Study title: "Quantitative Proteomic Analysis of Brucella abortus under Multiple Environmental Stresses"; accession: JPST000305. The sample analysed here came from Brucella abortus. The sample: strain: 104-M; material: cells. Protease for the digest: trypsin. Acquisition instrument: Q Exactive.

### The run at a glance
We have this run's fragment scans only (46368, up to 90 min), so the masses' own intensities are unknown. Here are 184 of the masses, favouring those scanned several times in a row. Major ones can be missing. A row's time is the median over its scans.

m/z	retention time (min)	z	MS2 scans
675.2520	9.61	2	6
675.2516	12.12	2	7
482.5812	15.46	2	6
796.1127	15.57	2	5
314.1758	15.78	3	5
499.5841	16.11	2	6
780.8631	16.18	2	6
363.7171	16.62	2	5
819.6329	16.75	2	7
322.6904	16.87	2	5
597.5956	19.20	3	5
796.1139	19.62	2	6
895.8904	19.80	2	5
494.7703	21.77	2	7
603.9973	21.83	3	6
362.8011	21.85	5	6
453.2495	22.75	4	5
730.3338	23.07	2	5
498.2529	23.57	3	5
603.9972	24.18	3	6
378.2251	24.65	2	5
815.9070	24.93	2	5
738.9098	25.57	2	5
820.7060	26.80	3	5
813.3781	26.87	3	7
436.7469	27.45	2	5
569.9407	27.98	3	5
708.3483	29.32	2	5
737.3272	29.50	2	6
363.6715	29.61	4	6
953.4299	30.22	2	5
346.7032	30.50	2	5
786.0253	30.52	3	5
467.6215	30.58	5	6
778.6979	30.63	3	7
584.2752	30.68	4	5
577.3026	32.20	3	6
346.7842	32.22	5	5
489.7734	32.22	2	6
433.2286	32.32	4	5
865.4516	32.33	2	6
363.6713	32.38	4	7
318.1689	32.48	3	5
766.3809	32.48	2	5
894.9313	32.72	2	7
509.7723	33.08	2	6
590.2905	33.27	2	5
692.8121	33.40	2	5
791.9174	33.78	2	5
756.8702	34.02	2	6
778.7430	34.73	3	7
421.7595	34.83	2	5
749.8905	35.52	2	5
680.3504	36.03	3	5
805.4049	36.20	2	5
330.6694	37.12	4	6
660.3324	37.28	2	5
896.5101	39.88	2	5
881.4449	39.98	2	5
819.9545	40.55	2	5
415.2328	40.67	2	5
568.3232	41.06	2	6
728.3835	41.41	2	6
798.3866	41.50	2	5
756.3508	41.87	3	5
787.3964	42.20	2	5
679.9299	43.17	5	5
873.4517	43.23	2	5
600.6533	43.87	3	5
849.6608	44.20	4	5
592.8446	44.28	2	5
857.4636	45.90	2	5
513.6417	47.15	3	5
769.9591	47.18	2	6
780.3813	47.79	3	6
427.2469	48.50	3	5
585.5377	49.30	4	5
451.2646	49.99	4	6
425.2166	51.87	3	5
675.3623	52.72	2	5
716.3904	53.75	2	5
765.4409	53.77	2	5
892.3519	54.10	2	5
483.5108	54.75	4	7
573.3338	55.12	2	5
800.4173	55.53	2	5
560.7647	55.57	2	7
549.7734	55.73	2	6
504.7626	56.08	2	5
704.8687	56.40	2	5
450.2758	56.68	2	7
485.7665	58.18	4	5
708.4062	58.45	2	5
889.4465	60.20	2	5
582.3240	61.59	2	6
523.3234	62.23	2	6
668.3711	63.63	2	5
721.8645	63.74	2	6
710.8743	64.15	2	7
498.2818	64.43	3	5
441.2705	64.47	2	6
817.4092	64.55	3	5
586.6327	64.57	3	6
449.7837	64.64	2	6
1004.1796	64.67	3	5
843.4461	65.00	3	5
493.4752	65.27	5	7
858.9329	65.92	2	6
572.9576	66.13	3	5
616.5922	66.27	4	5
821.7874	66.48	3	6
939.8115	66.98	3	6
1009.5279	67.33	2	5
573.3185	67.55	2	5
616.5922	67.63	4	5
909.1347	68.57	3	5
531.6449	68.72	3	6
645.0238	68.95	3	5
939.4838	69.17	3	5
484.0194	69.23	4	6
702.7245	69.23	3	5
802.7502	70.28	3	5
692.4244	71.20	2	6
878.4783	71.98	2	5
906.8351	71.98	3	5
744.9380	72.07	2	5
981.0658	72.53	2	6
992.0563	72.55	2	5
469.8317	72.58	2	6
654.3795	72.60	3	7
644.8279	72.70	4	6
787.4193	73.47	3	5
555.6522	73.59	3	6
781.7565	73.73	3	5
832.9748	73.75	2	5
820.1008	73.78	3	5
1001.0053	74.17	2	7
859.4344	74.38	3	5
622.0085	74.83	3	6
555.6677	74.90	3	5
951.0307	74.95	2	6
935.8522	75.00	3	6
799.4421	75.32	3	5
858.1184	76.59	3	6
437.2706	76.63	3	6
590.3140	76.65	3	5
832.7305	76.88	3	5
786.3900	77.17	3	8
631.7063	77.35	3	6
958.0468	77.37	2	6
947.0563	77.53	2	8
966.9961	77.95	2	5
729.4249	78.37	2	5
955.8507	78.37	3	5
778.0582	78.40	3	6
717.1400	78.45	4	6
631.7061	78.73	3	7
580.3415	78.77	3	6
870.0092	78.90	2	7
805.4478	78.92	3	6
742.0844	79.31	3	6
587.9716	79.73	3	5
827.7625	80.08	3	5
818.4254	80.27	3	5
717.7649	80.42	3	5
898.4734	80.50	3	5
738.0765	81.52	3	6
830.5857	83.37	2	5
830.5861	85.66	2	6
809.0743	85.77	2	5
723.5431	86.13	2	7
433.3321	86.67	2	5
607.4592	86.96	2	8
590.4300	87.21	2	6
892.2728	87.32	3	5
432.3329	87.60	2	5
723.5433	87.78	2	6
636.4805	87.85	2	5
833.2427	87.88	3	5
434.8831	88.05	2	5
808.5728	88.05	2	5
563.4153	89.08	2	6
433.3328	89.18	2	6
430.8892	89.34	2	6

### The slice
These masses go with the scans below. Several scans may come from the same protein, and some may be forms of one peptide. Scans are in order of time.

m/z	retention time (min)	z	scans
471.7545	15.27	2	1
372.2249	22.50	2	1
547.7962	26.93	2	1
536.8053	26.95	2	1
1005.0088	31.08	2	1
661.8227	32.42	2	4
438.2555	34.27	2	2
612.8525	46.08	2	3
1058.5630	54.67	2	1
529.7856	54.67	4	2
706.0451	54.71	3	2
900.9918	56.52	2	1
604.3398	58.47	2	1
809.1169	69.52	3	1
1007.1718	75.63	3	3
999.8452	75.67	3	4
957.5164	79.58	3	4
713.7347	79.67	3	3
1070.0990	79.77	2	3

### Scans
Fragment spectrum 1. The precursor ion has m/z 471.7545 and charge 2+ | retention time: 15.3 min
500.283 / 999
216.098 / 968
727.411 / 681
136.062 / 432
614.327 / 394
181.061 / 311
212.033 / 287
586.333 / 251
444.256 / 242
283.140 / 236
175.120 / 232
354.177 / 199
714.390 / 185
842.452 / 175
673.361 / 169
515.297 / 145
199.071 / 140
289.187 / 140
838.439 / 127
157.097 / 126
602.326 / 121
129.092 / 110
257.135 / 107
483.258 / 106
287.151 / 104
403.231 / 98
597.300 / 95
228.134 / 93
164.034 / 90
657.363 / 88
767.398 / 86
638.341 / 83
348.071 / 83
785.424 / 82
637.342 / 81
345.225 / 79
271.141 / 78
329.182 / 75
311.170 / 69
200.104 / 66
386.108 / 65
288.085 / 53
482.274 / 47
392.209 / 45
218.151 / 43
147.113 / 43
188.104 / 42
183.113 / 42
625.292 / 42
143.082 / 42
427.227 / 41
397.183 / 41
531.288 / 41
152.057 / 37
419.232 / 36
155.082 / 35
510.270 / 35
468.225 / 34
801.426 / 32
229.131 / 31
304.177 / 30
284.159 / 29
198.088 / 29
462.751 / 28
Assignment: SQLNPNAAK - very strong
Protein: Inosine-5'-monophosphate dehydrogenase (guaB, Q577G1)
Explained peaks:
mz,ion
147.113,y1
218.151,y2
289.187,y3
403.231,y4
500.283,y5
614.327,y6
727.411,y7
216.098,b2
329.182,b3
483.258,y5-17
597.300,y6-17
838.439,y8-17
198.088,b2-18
199.071,b2-17
311.170,b3-18
188.104,a2
462.751,precursor-18^2
143.082,internal-AA
228.134,internal-LN
283.140,internal-PNA
354.177,internal-PNAA
397.183,internal-NPNA

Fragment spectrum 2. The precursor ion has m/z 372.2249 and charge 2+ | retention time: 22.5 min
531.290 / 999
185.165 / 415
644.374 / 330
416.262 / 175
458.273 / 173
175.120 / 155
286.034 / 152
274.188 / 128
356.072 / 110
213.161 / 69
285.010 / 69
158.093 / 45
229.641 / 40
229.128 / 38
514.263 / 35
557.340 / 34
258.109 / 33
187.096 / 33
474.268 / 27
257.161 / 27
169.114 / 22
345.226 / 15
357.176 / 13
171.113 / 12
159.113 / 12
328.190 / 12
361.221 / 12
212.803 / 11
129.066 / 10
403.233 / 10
Assignment: VLGAEVR - moderate; VLDAVAR - very weak
More than one peptide fits the precursor and some of the fragments.
Explained peaks (first sequence):
mz,ion
175.120,y1
274.188,y2
403.233,y3
474.268,y4
531.290,y5
644.374,y6
213.161,b2
158.093,y1-17
257.161,y2-17
514.263,y5-17
185.165,a2
129.066,internal-GA
171.113,internal-LG
258.109,internal-GAE
357.176,internal-GAEV

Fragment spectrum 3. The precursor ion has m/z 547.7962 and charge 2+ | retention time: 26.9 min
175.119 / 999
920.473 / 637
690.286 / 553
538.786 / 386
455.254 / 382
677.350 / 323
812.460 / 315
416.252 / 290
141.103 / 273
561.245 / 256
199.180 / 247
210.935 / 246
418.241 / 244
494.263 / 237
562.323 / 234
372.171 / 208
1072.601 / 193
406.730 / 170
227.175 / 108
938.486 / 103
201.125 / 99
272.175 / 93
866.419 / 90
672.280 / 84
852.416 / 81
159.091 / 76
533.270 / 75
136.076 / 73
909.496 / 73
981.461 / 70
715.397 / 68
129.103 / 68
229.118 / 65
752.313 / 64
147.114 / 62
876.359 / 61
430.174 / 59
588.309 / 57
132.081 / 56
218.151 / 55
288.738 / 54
Assignment: LLVVDDKDR with a sodium ion in place of a proton (+21.982 Da) (unlocalised) - strong
Protein: Inosine-5'-monophosphate dehydrogenase (guaB, Q577G1)
Explained peaks:
mz,ion
175.119,y1
418.241,y3
533.270,y4
227.175,b2
562.323,b5
677.350,b6
920.473,b8
752.313,y6-17
199.180,a2
538.786,precursor-18^2

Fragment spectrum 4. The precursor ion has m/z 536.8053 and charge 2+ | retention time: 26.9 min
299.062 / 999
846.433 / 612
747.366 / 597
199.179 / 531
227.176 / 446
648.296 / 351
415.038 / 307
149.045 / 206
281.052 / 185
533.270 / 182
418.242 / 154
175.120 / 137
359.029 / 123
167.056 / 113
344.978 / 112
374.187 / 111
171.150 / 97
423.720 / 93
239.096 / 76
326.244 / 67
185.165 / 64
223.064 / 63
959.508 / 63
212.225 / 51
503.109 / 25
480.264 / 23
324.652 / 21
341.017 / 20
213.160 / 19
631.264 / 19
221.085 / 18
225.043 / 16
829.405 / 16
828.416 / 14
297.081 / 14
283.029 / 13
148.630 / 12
Against scan 3, the neutral mass is about 21.98 Da lighter. The peaks in common include scan 3's b2, y1, y3 and y4.
Assignment: LLVVDDKDR - very strong
Protein: Inosine-5'-monophosphate dehydrogenase (guaB, Q577G1)
Explained peaks:
mz,ion
175.120,y1
418.242,y3
533.270,y4
648.296,y5
324.652,y5^2
747.366,y6
374.187,y6^2
846.433,y7
423.720,y7^2
480.264,y8^2
227.176,b2
326.244,b3
631.264,y5-17
828.416,y7-18
829.405,y7-17
199.179,a2
185.165,internal-LV-28
213.160,internal-LV

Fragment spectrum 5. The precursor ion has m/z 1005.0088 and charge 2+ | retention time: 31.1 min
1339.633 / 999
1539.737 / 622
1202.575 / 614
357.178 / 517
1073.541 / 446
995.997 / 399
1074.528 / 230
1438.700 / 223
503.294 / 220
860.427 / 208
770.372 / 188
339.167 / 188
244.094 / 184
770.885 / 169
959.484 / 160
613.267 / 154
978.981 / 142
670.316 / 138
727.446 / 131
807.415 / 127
Assignment: ENLITVHENVNQDEAKR - very strong
Protein: Inosine-5'-monophosphate dehydrogenase (guaB, Q577G1)
Explained peaks:
mz,ion
503.294,y4
860.427,y7
959.484,y8
1073.541,y9
1202.575,y10
1339.633,y11
670.316,y11^2
1438.700,y12
1539.737,y13
770.372,y13^2
244.094,b2
357.178,b3
339.167,b3-18
995.997,precursor-18^2

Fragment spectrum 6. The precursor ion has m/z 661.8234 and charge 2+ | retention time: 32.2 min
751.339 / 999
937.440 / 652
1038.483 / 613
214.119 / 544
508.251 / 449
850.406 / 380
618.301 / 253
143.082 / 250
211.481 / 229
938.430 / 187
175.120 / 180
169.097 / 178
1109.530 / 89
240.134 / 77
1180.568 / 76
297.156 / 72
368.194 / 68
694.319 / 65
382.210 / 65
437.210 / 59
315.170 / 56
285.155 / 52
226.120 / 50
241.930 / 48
Assignment: AAAATSVGADGFER - very strong
Protein: Inosine-5'-monophosphate dehydrogenase (guaB, Q577G1)
Explained peaks:
mz,ion
175.120,y1
508.251,y4
694.319,y6
751.339,y7
850.406,y8
937.440,y9
1038.483,y10
1109.530,y11
1180.568,y12
143.082,b2
214.119,b3
285.155,b4
368.194,b5-18

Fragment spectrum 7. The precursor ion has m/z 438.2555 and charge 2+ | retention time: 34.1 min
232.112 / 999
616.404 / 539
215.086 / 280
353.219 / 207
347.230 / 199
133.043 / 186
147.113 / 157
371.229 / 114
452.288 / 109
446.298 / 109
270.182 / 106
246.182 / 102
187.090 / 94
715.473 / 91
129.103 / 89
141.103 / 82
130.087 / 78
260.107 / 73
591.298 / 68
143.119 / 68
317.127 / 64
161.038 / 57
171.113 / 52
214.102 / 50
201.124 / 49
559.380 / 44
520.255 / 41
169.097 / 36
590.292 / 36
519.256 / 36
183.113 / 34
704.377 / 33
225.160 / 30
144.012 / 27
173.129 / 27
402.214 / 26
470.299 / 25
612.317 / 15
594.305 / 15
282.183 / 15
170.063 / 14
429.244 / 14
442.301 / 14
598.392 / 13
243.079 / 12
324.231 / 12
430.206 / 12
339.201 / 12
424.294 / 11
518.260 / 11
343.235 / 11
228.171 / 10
Assignment: C[+57.0215]VGLVTVK - very strong
Protein: Inosine-5'-monophosphate dehydrogenase (guaB, Q577G1)
Explained peaks:
mz,ion
147.113,y1
246.182,y2
347.230,y3
446.298,y4
559.380,y5
616.404,y6
715.473,y7
260.107,b2
317.127,b3
129.103,y1-18
130.087,y1-17
228.171,y2-18
598.392,y6-18
612.317,b6-18
133.043,a1
232.112,a2
143.119,internal-GL-28
171.113,internal-GL
173.129,internal-VT-28
183.113,internal-VT-18
201.124,internal-VT
270.182,internal-VGL
371.229,internal-GLVT

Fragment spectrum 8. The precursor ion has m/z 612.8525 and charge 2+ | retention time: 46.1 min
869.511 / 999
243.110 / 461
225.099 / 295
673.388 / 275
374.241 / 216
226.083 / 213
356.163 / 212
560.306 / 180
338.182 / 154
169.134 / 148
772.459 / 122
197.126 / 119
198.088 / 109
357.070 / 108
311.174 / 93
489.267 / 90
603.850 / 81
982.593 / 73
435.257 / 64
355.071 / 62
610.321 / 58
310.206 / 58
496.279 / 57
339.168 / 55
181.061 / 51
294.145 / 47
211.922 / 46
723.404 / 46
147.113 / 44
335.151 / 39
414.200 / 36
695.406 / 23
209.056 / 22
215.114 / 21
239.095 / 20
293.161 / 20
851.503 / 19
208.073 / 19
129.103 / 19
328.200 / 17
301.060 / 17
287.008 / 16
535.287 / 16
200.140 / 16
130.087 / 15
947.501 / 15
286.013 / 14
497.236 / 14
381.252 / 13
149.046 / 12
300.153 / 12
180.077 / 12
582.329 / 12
Assignment: QNIPVIADGGIK - very strong
Protein: Inosine-5'-monophosphate dehydrogenase (guaB, Q577G1)
Explained peaks:
mz,ion
147.113,y1
374.241,y4
489.267,y5
560.306,y6
673.388,y7
772.459,y8
869.511,y9
435.257,y9^2
982.593,y10
243.110,b2
129.103,y1-18
130.087,y1-17
851.503,y9-18
225.099,b2-18
226.083,b2-17
338.182,b3-18
339.168,b3-17
535.287,b5-17
947.501,b10-18
215.114,a2
328.200,a3
603.850,precursor-18^2
381.252,internal-PVIA
496.279,internal-PVIAD

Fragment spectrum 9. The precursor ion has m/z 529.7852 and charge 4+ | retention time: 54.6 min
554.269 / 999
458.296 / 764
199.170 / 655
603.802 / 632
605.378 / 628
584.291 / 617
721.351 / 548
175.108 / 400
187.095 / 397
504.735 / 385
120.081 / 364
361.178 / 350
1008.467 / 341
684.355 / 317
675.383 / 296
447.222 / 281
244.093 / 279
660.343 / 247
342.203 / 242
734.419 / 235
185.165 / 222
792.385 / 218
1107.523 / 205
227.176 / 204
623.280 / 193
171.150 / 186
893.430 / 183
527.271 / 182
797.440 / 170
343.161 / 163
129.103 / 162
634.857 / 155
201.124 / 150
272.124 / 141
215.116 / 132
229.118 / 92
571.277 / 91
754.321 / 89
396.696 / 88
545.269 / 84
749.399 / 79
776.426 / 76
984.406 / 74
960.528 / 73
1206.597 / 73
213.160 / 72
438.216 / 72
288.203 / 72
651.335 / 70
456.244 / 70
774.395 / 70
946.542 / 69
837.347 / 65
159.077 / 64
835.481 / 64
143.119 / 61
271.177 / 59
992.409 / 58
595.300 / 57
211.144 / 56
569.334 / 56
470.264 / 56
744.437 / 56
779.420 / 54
Assignment: LIDAGVDLLVVDTAHGHSQR - very strong
Protein: Inosine-5'-monophosphate dehydrogenase (guaB, Q577G1)
Explained peaks:
mz,ion
527.271,y4
584.291,y5
721.351,y6
361.178,y6^2
792.385,y7
396.696,y7^2
893.430,y8
447.222,y8^2
1008.467,y9
504.735,y9^2
1107.523,y10
554.269,y10^2
1206.597,y11
603.802,y11^2
660.343,y12^2
774.395,y14^2
227.176,b2
342.203,b3
470.264,b5
569.334,b6
684.355,b7
797.440,b8
187.095,y3-17^2
438.216,y8-18^2
545.269,y10-18^2
651.335,y12-18^2
779.420,b8-18
185.165,internal-LV-28
201.124,internal-ID-28
213.160,internal-LV
229.118,internal-ID
244.093,internal-DAG
272.124,internal-GVD
343.161,internal-DAGV

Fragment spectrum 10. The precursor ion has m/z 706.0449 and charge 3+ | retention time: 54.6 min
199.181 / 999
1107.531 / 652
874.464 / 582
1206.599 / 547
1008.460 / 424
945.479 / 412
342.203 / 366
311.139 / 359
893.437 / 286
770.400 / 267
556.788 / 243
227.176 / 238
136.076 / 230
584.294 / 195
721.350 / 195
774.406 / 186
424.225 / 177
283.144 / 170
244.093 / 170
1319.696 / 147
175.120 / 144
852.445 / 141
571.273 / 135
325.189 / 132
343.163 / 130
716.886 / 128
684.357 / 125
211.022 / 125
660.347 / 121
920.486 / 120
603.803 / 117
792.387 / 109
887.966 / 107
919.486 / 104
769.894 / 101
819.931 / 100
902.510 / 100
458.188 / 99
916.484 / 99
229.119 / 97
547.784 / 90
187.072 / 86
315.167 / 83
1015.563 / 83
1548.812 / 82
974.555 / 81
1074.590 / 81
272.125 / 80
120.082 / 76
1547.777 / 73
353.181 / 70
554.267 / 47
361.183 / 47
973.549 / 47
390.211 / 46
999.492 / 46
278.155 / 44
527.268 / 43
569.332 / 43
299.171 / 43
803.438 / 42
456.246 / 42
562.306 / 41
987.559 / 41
Same neutral mass as scan 9, at another charge and at about the same time. Recurring here: that scan's y8, y9, y10, y10^2, y11, y11^2, y12^2 and y14^2.
Assignment: LIDAGVDLLVVDTAHGHSQR - very strong
Protein: Inosine-5'-monophosphate dehydrogenase (guaB, Q577G1)
Explained peaks:
mz,ion
175.120,y1
390.211,y3
527.268,y4
584.294,y5
721.350,y6
361.183,y6^2
792.387,y7
893.437,y8
1008.460,y9
1107.531,y10
554.267,y10^2
1206.599,y11
603.803,y11^2
1319.696,y12
660.347,y12^2
716.886,y13^2
774.406,y14^2
852.445,y16^2
887.966,y17^2
945.479,y18^2
227.176,b2
342.203,b3
569.332,b6
684.357,b7
199.181,a2
187.072,internal-DA
229.119,internal-ID
244.093,internal-DAG
272.125,internal-GVD
343.163,internal-DAGV

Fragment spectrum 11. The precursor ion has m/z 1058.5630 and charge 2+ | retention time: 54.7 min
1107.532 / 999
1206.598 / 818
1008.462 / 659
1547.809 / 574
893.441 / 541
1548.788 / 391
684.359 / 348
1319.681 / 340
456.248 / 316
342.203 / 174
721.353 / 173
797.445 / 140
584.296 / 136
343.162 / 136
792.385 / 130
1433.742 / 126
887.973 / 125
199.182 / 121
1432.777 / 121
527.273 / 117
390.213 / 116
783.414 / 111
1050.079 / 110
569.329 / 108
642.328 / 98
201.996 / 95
The same neutral mass as scan 9, in a different charge state and at about the same time. Recurring here: that scan's y4, y5, y6, y7, y8, y9, y10 and y11.
Assignment: LIDAGVDLLVVDTAHGHSQR - very strong
Protein: Inosine-5'-monophosphate dehydrogenase (guaB, Q577G1)
Explained peaks:
mz,ion
390.213,y3
527.273,y4
584.296,y5
721.353,y6
792.385,y7
893.441,y8
1008.462,y9
1107.532,y10
1206.598,y11
1319.681,y12
1432.777,y13
1547.809,y14
887.973,y17^2
342.203,b3
569.329,b6
684.359,b7
797.445,b8
199.182,a2
343.162,internal-DAGV

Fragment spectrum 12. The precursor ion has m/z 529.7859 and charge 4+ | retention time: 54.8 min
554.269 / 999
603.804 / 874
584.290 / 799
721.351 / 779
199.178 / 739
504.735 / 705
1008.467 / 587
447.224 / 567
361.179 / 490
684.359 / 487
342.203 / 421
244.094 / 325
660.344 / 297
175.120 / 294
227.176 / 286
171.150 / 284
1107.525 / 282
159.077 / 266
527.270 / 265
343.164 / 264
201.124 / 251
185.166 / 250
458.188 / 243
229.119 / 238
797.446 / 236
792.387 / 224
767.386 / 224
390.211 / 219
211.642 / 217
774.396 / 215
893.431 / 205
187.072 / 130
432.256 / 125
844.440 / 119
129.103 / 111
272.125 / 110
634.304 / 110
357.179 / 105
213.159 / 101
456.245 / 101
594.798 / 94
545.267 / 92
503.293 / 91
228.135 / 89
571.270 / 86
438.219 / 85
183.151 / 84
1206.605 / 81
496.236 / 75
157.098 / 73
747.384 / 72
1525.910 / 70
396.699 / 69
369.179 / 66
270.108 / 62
Same neutral mass as scan 10, in a different charge state and at about the same time. Recurring here: scan 10's y8, y9, y10, y10^2, y11, y11^2, y12^2 and y14^2.
Assignment: LIDAGVDLLVVDTAHGHSQR - very strong
Protein: Inosine-5'-monophosphate dehydrogenase (guaB, Q577G1)
Explained peaks:
mz,ion
175.120,y1
390.211,y3
527.270,y4
584.290,y5
721.351,y6
361.179,y6^2
792.387,y7
396.699,y7^2
893.431,y8
447.224,y8^2
1008.467,y9
504.735,y9^2
1107.525,y10
554.269,y10^2
1206.605,y11
603.804,y11^2
660.344,y12^2
774.396,y14^2
227.176,b2
342.203,b3
684.359,b7
797.446,b8
438.219,y8-18^2
545.267,y10-18^2
594.798,y11-18^2
199.178,a2
129.103,internal-GV-28
157.098,internal-GV
159.077,internal-DA-28
185.166,internal-LV-28
187.072,internal-DA
201.124,internal-ID-28
213.159,internal-LV
228.135,internal-AGV
229.119,internal-ID
244.094,internal-DAG
272.125,internal-GVD
343.164,internal-DAGV
357.179,internal-IDAG

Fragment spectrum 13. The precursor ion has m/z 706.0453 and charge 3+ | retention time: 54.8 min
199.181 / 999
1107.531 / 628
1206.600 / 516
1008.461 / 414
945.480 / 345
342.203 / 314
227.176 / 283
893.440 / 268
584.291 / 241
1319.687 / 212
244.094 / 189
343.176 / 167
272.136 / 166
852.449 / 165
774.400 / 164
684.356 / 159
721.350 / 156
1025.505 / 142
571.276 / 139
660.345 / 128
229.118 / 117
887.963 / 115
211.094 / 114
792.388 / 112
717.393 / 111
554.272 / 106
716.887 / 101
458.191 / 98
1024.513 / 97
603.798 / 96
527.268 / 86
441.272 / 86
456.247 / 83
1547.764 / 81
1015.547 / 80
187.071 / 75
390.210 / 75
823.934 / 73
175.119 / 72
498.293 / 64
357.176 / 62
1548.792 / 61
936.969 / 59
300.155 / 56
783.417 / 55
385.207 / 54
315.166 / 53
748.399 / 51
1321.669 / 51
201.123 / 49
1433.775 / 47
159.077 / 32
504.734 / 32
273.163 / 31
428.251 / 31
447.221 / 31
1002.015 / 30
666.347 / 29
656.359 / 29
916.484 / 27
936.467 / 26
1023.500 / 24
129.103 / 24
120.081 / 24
The same neutral mass as scan 12, in a different charge state and at about the same time. Shared peaks include scan 12's y9, y9^2, y10, y10^2, y11, y11^2, y12^2 and y14^2.
Assignment: LIDAGVDLLVVDTAHGHSQR - very strong
Protein: Inosine-5'-monophosphate dehydrogenase (guaB, Q577G1)
Explained peaks:
mz,ion
175.119,y1
390.210,y3
527.268,y4
584.291,y5
721.350,y6
792.388,y7
893.440,y8
447.221,y8^2
1008.461,y9
504.734,y9^2
1107.531,y10
554.272,y10^2
1206.600,y11
603.798,y11^2
1319.687,y12
660.345,y12^2
716.887,y13^2
774.400,y14^2
823.934,y15^2
852.449,y16^2
887.963,y17^2
945.480,y18^2
1002.015,y19^2
227.176,b2
342.203,b3
684.356,b7
936.467,y18-18^2
936.969,y18-17^2
666.347,b7-18
199.181,a2
656.359,a7
159.077,internal-DA-28
187.071,internal-DA
201.123,internal-ID-28
229.118,internal-ID
244.094,internal-DAG
300.155,internal-IDA
357.176,internal-IDAG
385.207,internal-GVDL
441.272,internal-VDLL
717.393,y13^2+i

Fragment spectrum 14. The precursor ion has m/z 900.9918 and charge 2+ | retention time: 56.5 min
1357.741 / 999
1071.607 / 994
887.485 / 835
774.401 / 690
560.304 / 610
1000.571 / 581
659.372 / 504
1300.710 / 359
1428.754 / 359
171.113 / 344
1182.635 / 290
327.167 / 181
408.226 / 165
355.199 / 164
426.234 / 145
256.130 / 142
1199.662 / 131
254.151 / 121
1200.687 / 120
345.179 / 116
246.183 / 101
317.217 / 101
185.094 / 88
Assignment: VATTAGTQALIDVGADAVK - very strong
Protein: Inosine-5'-monophosphate dehydrogenase (guaB, Q577G1)
Explained peaks:
mz,ion
246.183,y2
317.217,y3
560.304,y6
659.372,y7
774.401,y8
887.485,y9
1000.571,y10
1071.607,y11
1199.662,y12
1300.710,y13
1357.741,y14
1428.754,y15
171.113,b2
1182.635,y12-17
254.151,b3-18
355.199,b4-18
426.234,b5-18
345.179,internal-ATTA

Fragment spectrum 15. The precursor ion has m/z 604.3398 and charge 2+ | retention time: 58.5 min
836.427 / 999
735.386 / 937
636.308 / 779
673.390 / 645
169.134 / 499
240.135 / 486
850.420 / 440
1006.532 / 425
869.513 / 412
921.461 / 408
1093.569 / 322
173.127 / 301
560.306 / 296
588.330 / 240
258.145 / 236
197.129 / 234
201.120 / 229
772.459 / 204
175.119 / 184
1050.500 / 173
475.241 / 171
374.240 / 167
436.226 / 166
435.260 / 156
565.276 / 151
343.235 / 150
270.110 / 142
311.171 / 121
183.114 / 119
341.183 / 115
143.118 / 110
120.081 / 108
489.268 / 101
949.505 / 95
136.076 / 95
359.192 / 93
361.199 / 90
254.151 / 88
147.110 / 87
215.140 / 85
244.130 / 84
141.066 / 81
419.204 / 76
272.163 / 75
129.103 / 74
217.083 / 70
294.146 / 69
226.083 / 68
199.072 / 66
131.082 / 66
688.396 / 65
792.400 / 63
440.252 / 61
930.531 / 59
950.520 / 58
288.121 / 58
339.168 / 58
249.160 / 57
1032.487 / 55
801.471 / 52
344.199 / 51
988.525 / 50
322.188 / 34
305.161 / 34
Relative to scan 8, this peptide measures about 17.03 Da lighter. Recurring here: scan 8's y4, y5, y6, y7, y8, y9 and y9^2. Shifted by that mass: scan 8's b2 to 226.083.
Assignment: [-17.0265]-QNIPVIADGGIK - very strong
Protein: Inosine-5'-monophosphate dehydrogenase (guaB, Q577G1)
Explained peaks:
mz,ion
374.240,y4
489.268,y5
560.306,y6
673.390,y7
772.459,y8
869.513,y9
435.260,y9^2
226.083,b2
339.168,b3
129.103,y1-18
311.171,a3
Probable second peptide in the scan: ASEADFLNWR, 2+, precursor 604.79. Ions: y1 175.119, b3 288.121, y2 361.199, y3 475.241, y4 588.330, y6 850.420, y7 921.461, y8 1050.500

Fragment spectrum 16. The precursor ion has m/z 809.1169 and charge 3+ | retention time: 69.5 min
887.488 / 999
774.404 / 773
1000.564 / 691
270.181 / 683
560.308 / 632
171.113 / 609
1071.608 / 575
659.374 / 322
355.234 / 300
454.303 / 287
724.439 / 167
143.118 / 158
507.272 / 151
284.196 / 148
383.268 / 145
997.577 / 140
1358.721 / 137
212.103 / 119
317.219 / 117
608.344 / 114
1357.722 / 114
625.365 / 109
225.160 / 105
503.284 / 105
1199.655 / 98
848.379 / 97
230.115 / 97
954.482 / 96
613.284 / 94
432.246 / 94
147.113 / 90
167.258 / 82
Against scan 14, this peptide measures about 624.36 Da heavier. Shared peaks include that scan's y6, y7, y8, y9, y10, y11, y12 and y14.
Assignment: VAVLAGNVATTAGTQALIDVGADAVK - very strong
Protein: Inosine-5'-monophosphate dehydrogenase (guaB, Q577G1)
Explained peaks:
mz,ion
147.113,y1
317.219,y3
432.246,y4
503.284,y5
560.308,y6
659.374,y7
774.404,y8
887.488,y9
1000.564,y10
1071.608,y11
1199.655,y12
1357.722,y14
171.113,b2
270.181,b3
383.268,b4
454.303,b5
625.365,b7
724.439,b8
997.577,b11
608.344,b7-17
143.118,a2
212.103,internal-TQ-18
230.115,internal-TQ
284.196,internal-AVL
355.234,internal-AVLA
1358.721,y14+i

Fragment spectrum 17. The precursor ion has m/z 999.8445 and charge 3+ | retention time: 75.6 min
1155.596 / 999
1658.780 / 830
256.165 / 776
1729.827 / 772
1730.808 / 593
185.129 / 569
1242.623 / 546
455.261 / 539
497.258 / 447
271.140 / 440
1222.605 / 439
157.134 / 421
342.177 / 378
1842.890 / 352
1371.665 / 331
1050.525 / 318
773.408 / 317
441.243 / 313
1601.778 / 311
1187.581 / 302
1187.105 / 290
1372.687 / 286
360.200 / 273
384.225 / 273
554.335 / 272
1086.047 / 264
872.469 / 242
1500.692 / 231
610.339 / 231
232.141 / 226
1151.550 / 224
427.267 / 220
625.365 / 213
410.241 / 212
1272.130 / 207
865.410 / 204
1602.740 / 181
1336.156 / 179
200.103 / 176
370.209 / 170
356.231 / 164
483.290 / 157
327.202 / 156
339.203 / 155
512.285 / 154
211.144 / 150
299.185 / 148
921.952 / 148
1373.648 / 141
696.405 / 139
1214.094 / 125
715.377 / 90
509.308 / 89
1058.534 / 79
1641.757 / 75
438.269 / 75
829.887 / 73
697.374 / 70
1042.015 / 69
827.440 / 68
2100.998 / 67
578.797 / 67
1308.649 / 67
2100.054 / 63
Assignment: ALAAGAVAAMAGSLLAGTEESPGEVYLHQGR - very strong
Protein: Inosine-5'-monophosphate dehydrogenase (guaB, Q577G1)
Explained peaks:
mz,ion
232.141,y2
360.200,y3
497.258,y4
610.339,y5
773.408,y6
872.469,y7
1058.534,y9
1242.623,y11
1371.665,y12
1500.692,y13
1601.778,y14
1658.780,y15
829.887,y15^2
1729.827,y16
865.410,y16^2
921.952,y17^2
2100.054,y20
1050.525,y20^2
1086.047,y21^2
1151.550,y22^2
1222.605,y24^2
1272.130,y25^2
1336.156,y27^2
185.129,b2
256.165,b3
327.202,b4
384.225,b5
455.261,b6
554.335,b7
625.365,b8
696.405,b9
827.440,b10
1155.596,b14
1842.890,b21
1641.757,y15-17
1042.015,y20-17^2
1214.094,y24-17^2
157.134,a2
356.231,a5
427.267,a6
200.103,internal-AAG
271.140,internal-AAGA

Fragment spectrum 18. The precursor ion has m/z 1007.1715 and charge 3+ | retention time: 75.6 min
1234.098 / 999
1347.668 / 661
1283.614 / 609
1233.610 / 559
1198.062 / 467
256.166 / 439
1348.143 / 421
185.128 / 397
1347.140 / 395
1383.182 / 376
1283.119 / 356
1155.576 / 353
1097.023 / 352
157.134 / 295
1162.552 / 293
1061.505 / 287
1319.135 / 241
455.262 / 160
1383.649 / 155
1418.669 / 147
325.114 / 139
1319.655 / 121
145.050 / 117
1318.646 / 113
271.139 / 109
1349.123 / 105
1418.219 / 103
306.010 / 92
Assignment: ALAAGAVAAMAGSLLAGTEESPGEVYLHQGR plus a sodium ion in place of a proton (+21.982 Da), site not determined - weak
Protein: Inosine-5'-monophosphate dehydrogenase (guaB, Q577G1), if the peptide is right
Explained peaks:
mz,ion
1155.576,y10
1061.505,y20^2
1097.023,y21^2
1162.552,y22^2
1198.062,y23^2
1233.610,y24^2
1283.119,y25^2
1318.646,y26^2
1347.140,y27^2
185.128,b2
256.166,b3
455.262,b6
157.134,a2
271.139,internal-AAGA
1283.614,y25^2+i

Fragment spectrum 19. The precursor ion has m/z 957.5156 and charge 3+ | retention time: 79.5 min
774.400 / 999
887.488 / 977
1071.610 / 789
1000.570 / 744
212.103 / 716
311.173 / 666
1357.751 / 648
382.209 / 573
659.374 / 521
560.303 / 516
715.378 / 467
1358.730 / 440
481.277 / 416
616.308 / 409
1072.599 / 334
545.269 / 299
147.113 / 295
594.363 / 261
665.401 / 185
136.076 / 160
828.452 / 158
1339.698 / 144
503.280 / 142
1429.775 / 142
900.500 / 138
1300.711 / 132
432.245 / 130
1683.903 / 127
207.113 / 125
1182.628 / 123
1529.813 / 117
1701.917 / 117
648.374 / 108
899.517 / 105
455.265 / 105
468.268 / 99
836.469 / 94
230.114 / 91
Compared with scan 16, this peptide measures about 445.20 Da heavier. Shared peaks include that scan's y5, y6, y7, y8, y9, y10, y11 and y14. Shifted by that mass: that scan's b2 to 616.308 (b6 here), b3 to 715.378 (b7 here), b4 to 828.452 (b8 here).
Assignment: AYPNVAVLAGNVATTAGTQALIDVGADAVK - very strong
Protein: Inosine-5'-monophosphate dehydrogenase (guaB, Q577G1)
Explained peaks:
mz,ion
147.113,y1
432.245,y4
503.280,y5
560.303,y6
659.374,y7
774.400,y8
887.488,y9
1000.570,y10
1071.610,y11
1300.711,y13
1357.751,y14
1529.813,y16
1701.917,y18
545.269,b5
616.308,b6
715.378,b7
828.452,b8
1182.628,y12-17
1683.903,y18-18
207.113,a2
212.103,internal-PN
230.114,internal-TQ
311.173,internal-PNV
382.209,internal-PNVA
481.277,internal-PNVAV
594.363,internal-PNVAVL
136.076,immonium Y

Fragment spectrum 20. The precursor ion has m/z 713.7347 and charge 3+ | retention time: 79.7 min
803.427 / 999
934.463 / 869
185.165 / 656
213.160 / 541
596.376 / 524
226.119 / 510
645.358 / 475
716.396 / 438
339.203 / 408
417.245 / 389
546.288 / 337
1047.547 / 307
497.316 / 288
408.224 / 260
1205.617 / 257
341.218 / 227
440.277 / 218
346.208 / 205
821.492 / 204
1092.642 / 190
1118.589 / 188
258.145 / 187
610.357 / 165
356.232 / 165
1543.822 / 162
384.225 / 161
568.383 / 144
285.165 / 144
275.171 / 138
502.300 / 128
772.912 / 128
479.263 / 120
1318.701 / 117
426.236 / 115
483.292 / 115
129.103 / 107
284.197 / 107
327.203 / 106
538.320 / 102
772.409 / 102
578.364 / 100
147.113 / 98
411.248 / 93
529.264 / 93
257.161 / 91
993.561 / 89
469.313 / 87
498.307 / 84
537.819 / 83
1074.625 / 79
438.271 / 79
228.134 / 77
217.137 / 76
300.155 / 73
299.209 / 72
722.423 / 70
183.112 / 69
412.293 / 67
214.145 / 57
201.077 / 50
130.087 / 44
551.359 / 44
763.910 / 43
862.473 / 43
Assignment: IVAGVGVPQLSAIMSAVEAAQK - very strong
Protein: Inosine-5'-monophosphate dehydrogenase (guaB, Q577G1)
Explained peaks:
mz,ion
147.113,y1
275.171,y2
346.208,y3
417.245,y4
546.288,y5
645.358,y6
716.396,y7
803.427,y8
934.463,y9
1047.547,y10
1118.589,y11
1205.617,y12
1318.701,y13
1543.822,y15
772.409,y15^2
213.160,b2
284.197,b3
341.218,b4
596.376,b7
821.492,b9
1092.642,b12
129.103,y1-18
130.087,y1-17
257.161,y2-18
258.145,y2-17
529.264,y5-17
578.364,b7-18
1074.625,b12-18
185.165,a2
568.383,a7
226.119,internal-PQ
228.134,internal-VAG
300.155,internal-AVE
327.203,internal-VAGV
339.203,internal-PQL
426.236,internal-PQLS
438.271,internal-VPQL
610.357,internal-PQLSAI
772.912,y15^2+i

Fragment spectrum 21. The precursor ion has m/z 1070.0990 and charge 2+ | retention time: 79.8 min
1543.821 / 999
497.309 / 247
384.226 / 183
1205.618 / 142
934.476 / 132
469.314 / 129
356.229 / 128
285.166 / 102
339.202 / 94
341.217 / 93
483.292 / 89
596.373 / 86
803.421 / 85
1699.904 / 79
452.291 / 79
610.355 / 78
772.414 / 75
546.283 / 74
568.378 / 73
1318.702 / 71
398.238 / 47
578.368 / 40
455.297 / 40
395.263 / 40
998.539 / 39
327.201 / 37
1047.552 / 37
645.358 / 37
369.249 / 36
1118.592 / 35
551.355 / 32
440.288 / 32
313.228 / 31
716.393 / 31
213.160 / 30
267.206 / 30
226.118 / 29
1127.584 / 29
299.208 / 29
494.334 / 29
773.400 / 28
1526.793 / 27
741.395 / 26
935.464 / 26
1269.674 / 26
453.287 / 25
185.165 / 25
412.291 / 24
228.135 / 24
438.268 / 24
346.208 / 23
Same neutral mass as scan 20, in a different charge state and at about the same time. Shared peaks include scan 20's y8, y9, y10, y11, y12, y13, y15 and y15^2.
Assignment: IVAGVGVPQLSAIMSAVEAAQK - very strong
Protein: Inosine-5'-monophosphate dehydrogenase (guaB, Q577G1)
Explained peaks:
mz,ion
346.208,y3
546.283,y5
645.358,y6
716.393,y7
803.421,y8
934.476,y9
1047.552,y10
1118.592,y11
1205.618,y12
1318.702,y13
1543.821,y15
772.414,y15^2
1699.904,y17
213.160,b2
341.217,b4
440.288,b5
497.309,b6
596.373,b7
1526.793,y15-17
578.368,b7-18
185.165,a2
412.291,a5
469.314,a6
568.378,a7
226.118,internal-PQ
228.135,internal-VAG
327.201,internal-VAGV
339.202,internal-PQL
438.268,internal-VPQL
610.355,internal-PQLSAI

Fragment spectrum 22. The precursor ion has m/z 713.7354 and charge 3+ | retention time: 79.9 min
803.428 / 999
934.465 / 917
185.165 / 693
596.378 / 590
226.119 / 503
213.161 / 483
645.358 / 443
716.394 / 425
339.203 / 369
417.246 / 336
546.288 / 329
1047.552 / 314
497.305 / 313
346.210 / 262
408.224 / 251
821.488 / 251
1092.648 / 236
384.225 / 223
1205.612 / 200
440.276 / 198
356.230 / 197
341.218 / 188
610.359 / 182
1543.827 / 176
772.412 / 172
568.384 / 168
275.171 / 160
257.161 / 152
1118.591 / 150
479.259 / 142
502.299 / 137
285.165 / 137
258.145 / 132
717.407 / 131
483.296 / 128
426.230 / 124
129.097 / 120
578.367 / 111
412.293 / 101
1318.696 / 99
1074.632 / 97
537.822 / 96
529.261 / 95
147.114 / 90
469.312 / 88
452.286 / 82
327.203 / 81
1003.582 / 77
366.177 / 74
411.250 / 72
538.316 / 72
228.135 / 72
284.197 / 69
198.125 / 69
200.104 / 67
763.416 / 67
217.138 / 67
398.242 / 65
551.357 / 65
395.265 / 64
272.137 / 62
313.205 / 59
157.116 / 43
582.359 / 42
The same neutral mass as scan 21, at another charge and at about the same time. Recurring here: scan 21's y8, y9, y10, y11, y12, y13, y15 and y15^2.
Assignment: IVAGVGVPQLSAIMSAVEAAQK - very strong
Protein: Inosine-5'-monophosphate dehydrogenase (guaB, Q577G1)
Explained peaks:
mz,ion
147.114,y1
275.171,y2
346.210,y3
417.246,y4
546.288,y5
645.358,y6
716.394,y7
803.428,y8
934.465,y9
1047.552,y10
1118.591,y11
1205.612,y12
1318.696,y13
1543.827,y15
772.412,y15^2
213.161,b2
284.197,b3
341.218,b4
497.305,b6
596.378,b7
821.488,b9
1092.648,b12
257.161,y2-18
258.145,y2-17
529.261,y5-17
763.416,y15-18^2
578.367,b7-18
1003.582,b11-18
1074.632,b12-18
185.165,a2
469.312,a6
568.384,a7
198.125,internal-PQ-28
200.104,internal-AQ
226.119,internal-PQ
228.135,internal-VAG
327.203,internal-VAGV
339.203,internal-PQL
610.359,internal-PQLSAI

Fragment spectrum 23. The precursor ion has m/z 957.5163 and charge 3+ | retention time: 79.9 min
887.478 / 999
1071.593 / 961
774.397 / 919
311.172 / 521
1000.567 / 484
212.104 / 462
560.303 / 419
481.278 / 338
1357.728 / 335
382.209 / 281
The same precursor as scan 19 and at about the same time. The peaks in common include scan 19's y6, y8, y9, y10, y11 and y14.
Assignment: AYPNVAVLAGNVATTAGTQALIDVGADAVK - weak
Protein: Inosine-5'-monophosphate dehydrogenase (guaB, Q577G1), if the peptide is right
Explained peaks:
mz,ion
560.303,y6
774.397,y8
887.478,y9
1000.567,y10
1071.593,y11
1357.728,y14
212.104,internal-PN
311.172,internal-PNV
382.209,internal-PNVA
481.278,internal-PNVAV

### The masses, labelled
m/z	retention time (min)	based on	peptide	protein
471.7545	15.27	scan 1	SQLNPNAAK	guaB
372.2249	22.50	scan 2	VLGAEVR (uncertain)	-
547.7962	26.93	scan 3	LLVVDDKDR and a sodium ion in place of a proton (+21.982 Da), position not fixed by the fragments	guaB
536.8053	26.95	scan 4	LLVVDDKDR	guaB
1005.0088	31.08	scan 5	ENLITVHENVNQDEAKR	guaB
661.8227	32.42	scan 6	AAAATSVGADGFER	guaB
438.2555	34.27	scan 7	C[+57.0215]VGLVTVK	guaB
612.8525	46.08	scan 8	QNIPVIADGGIK	guaB
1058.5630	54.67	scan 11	LIDAGVDLLVVDTAHGHSQR	guaB
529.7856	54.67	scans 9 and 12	LIDAGVDLLVVDTAHGHSQR	guaB
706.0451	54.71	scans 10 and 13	LIDAGVDLLVVDTAHGHSQR	guaB
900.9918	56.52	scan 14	VATTAGTQALIDVGADAVK	guaB
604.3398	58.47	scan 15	[-17.0265]-QNIPVIADGGIK	guaB
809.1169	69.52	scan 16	VAVLAGNVATTAGTQALIDVGADAVK	guaB
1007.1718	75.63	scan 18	ALAAGAVAAMAGSLLAGTEESPGEVYLHQGR and a sodium ion in place of a proton (+21.982 Da), position not fixed by the fragments (only a guess)	guaB, if the peptide is right
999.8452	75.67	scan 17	ALAAGAVAAMAGSLLAGTEESPGEVYLHQGR	guaB
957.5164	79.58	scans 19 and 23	AYPNVAVLAGNVATTAGTQALIDVGADAVK	guaB
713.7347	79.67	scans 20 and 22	IVAGVGVPQLSAIMSAVEAAQK	guaB
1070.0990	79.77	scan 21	IVAGVGVPQLSAIMSAVEAAQK	guaB

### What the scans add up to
- Scans 1, 3, 4, 5, 6, 7, 8, 9, 10, 11, 12, 13, 14, 15, 16, 17, 19, 20, 21 and 22: 12 peptides of Inosine-5'-monophosphate dehydrogenase (guaB, Q577G1). These scans cover residues 165-181, 191-207, 212-220, 228-241, 245-264, 275-304, 317-350 and 358-388 of its 497 residues. Scans 18 and 23 may belong here too.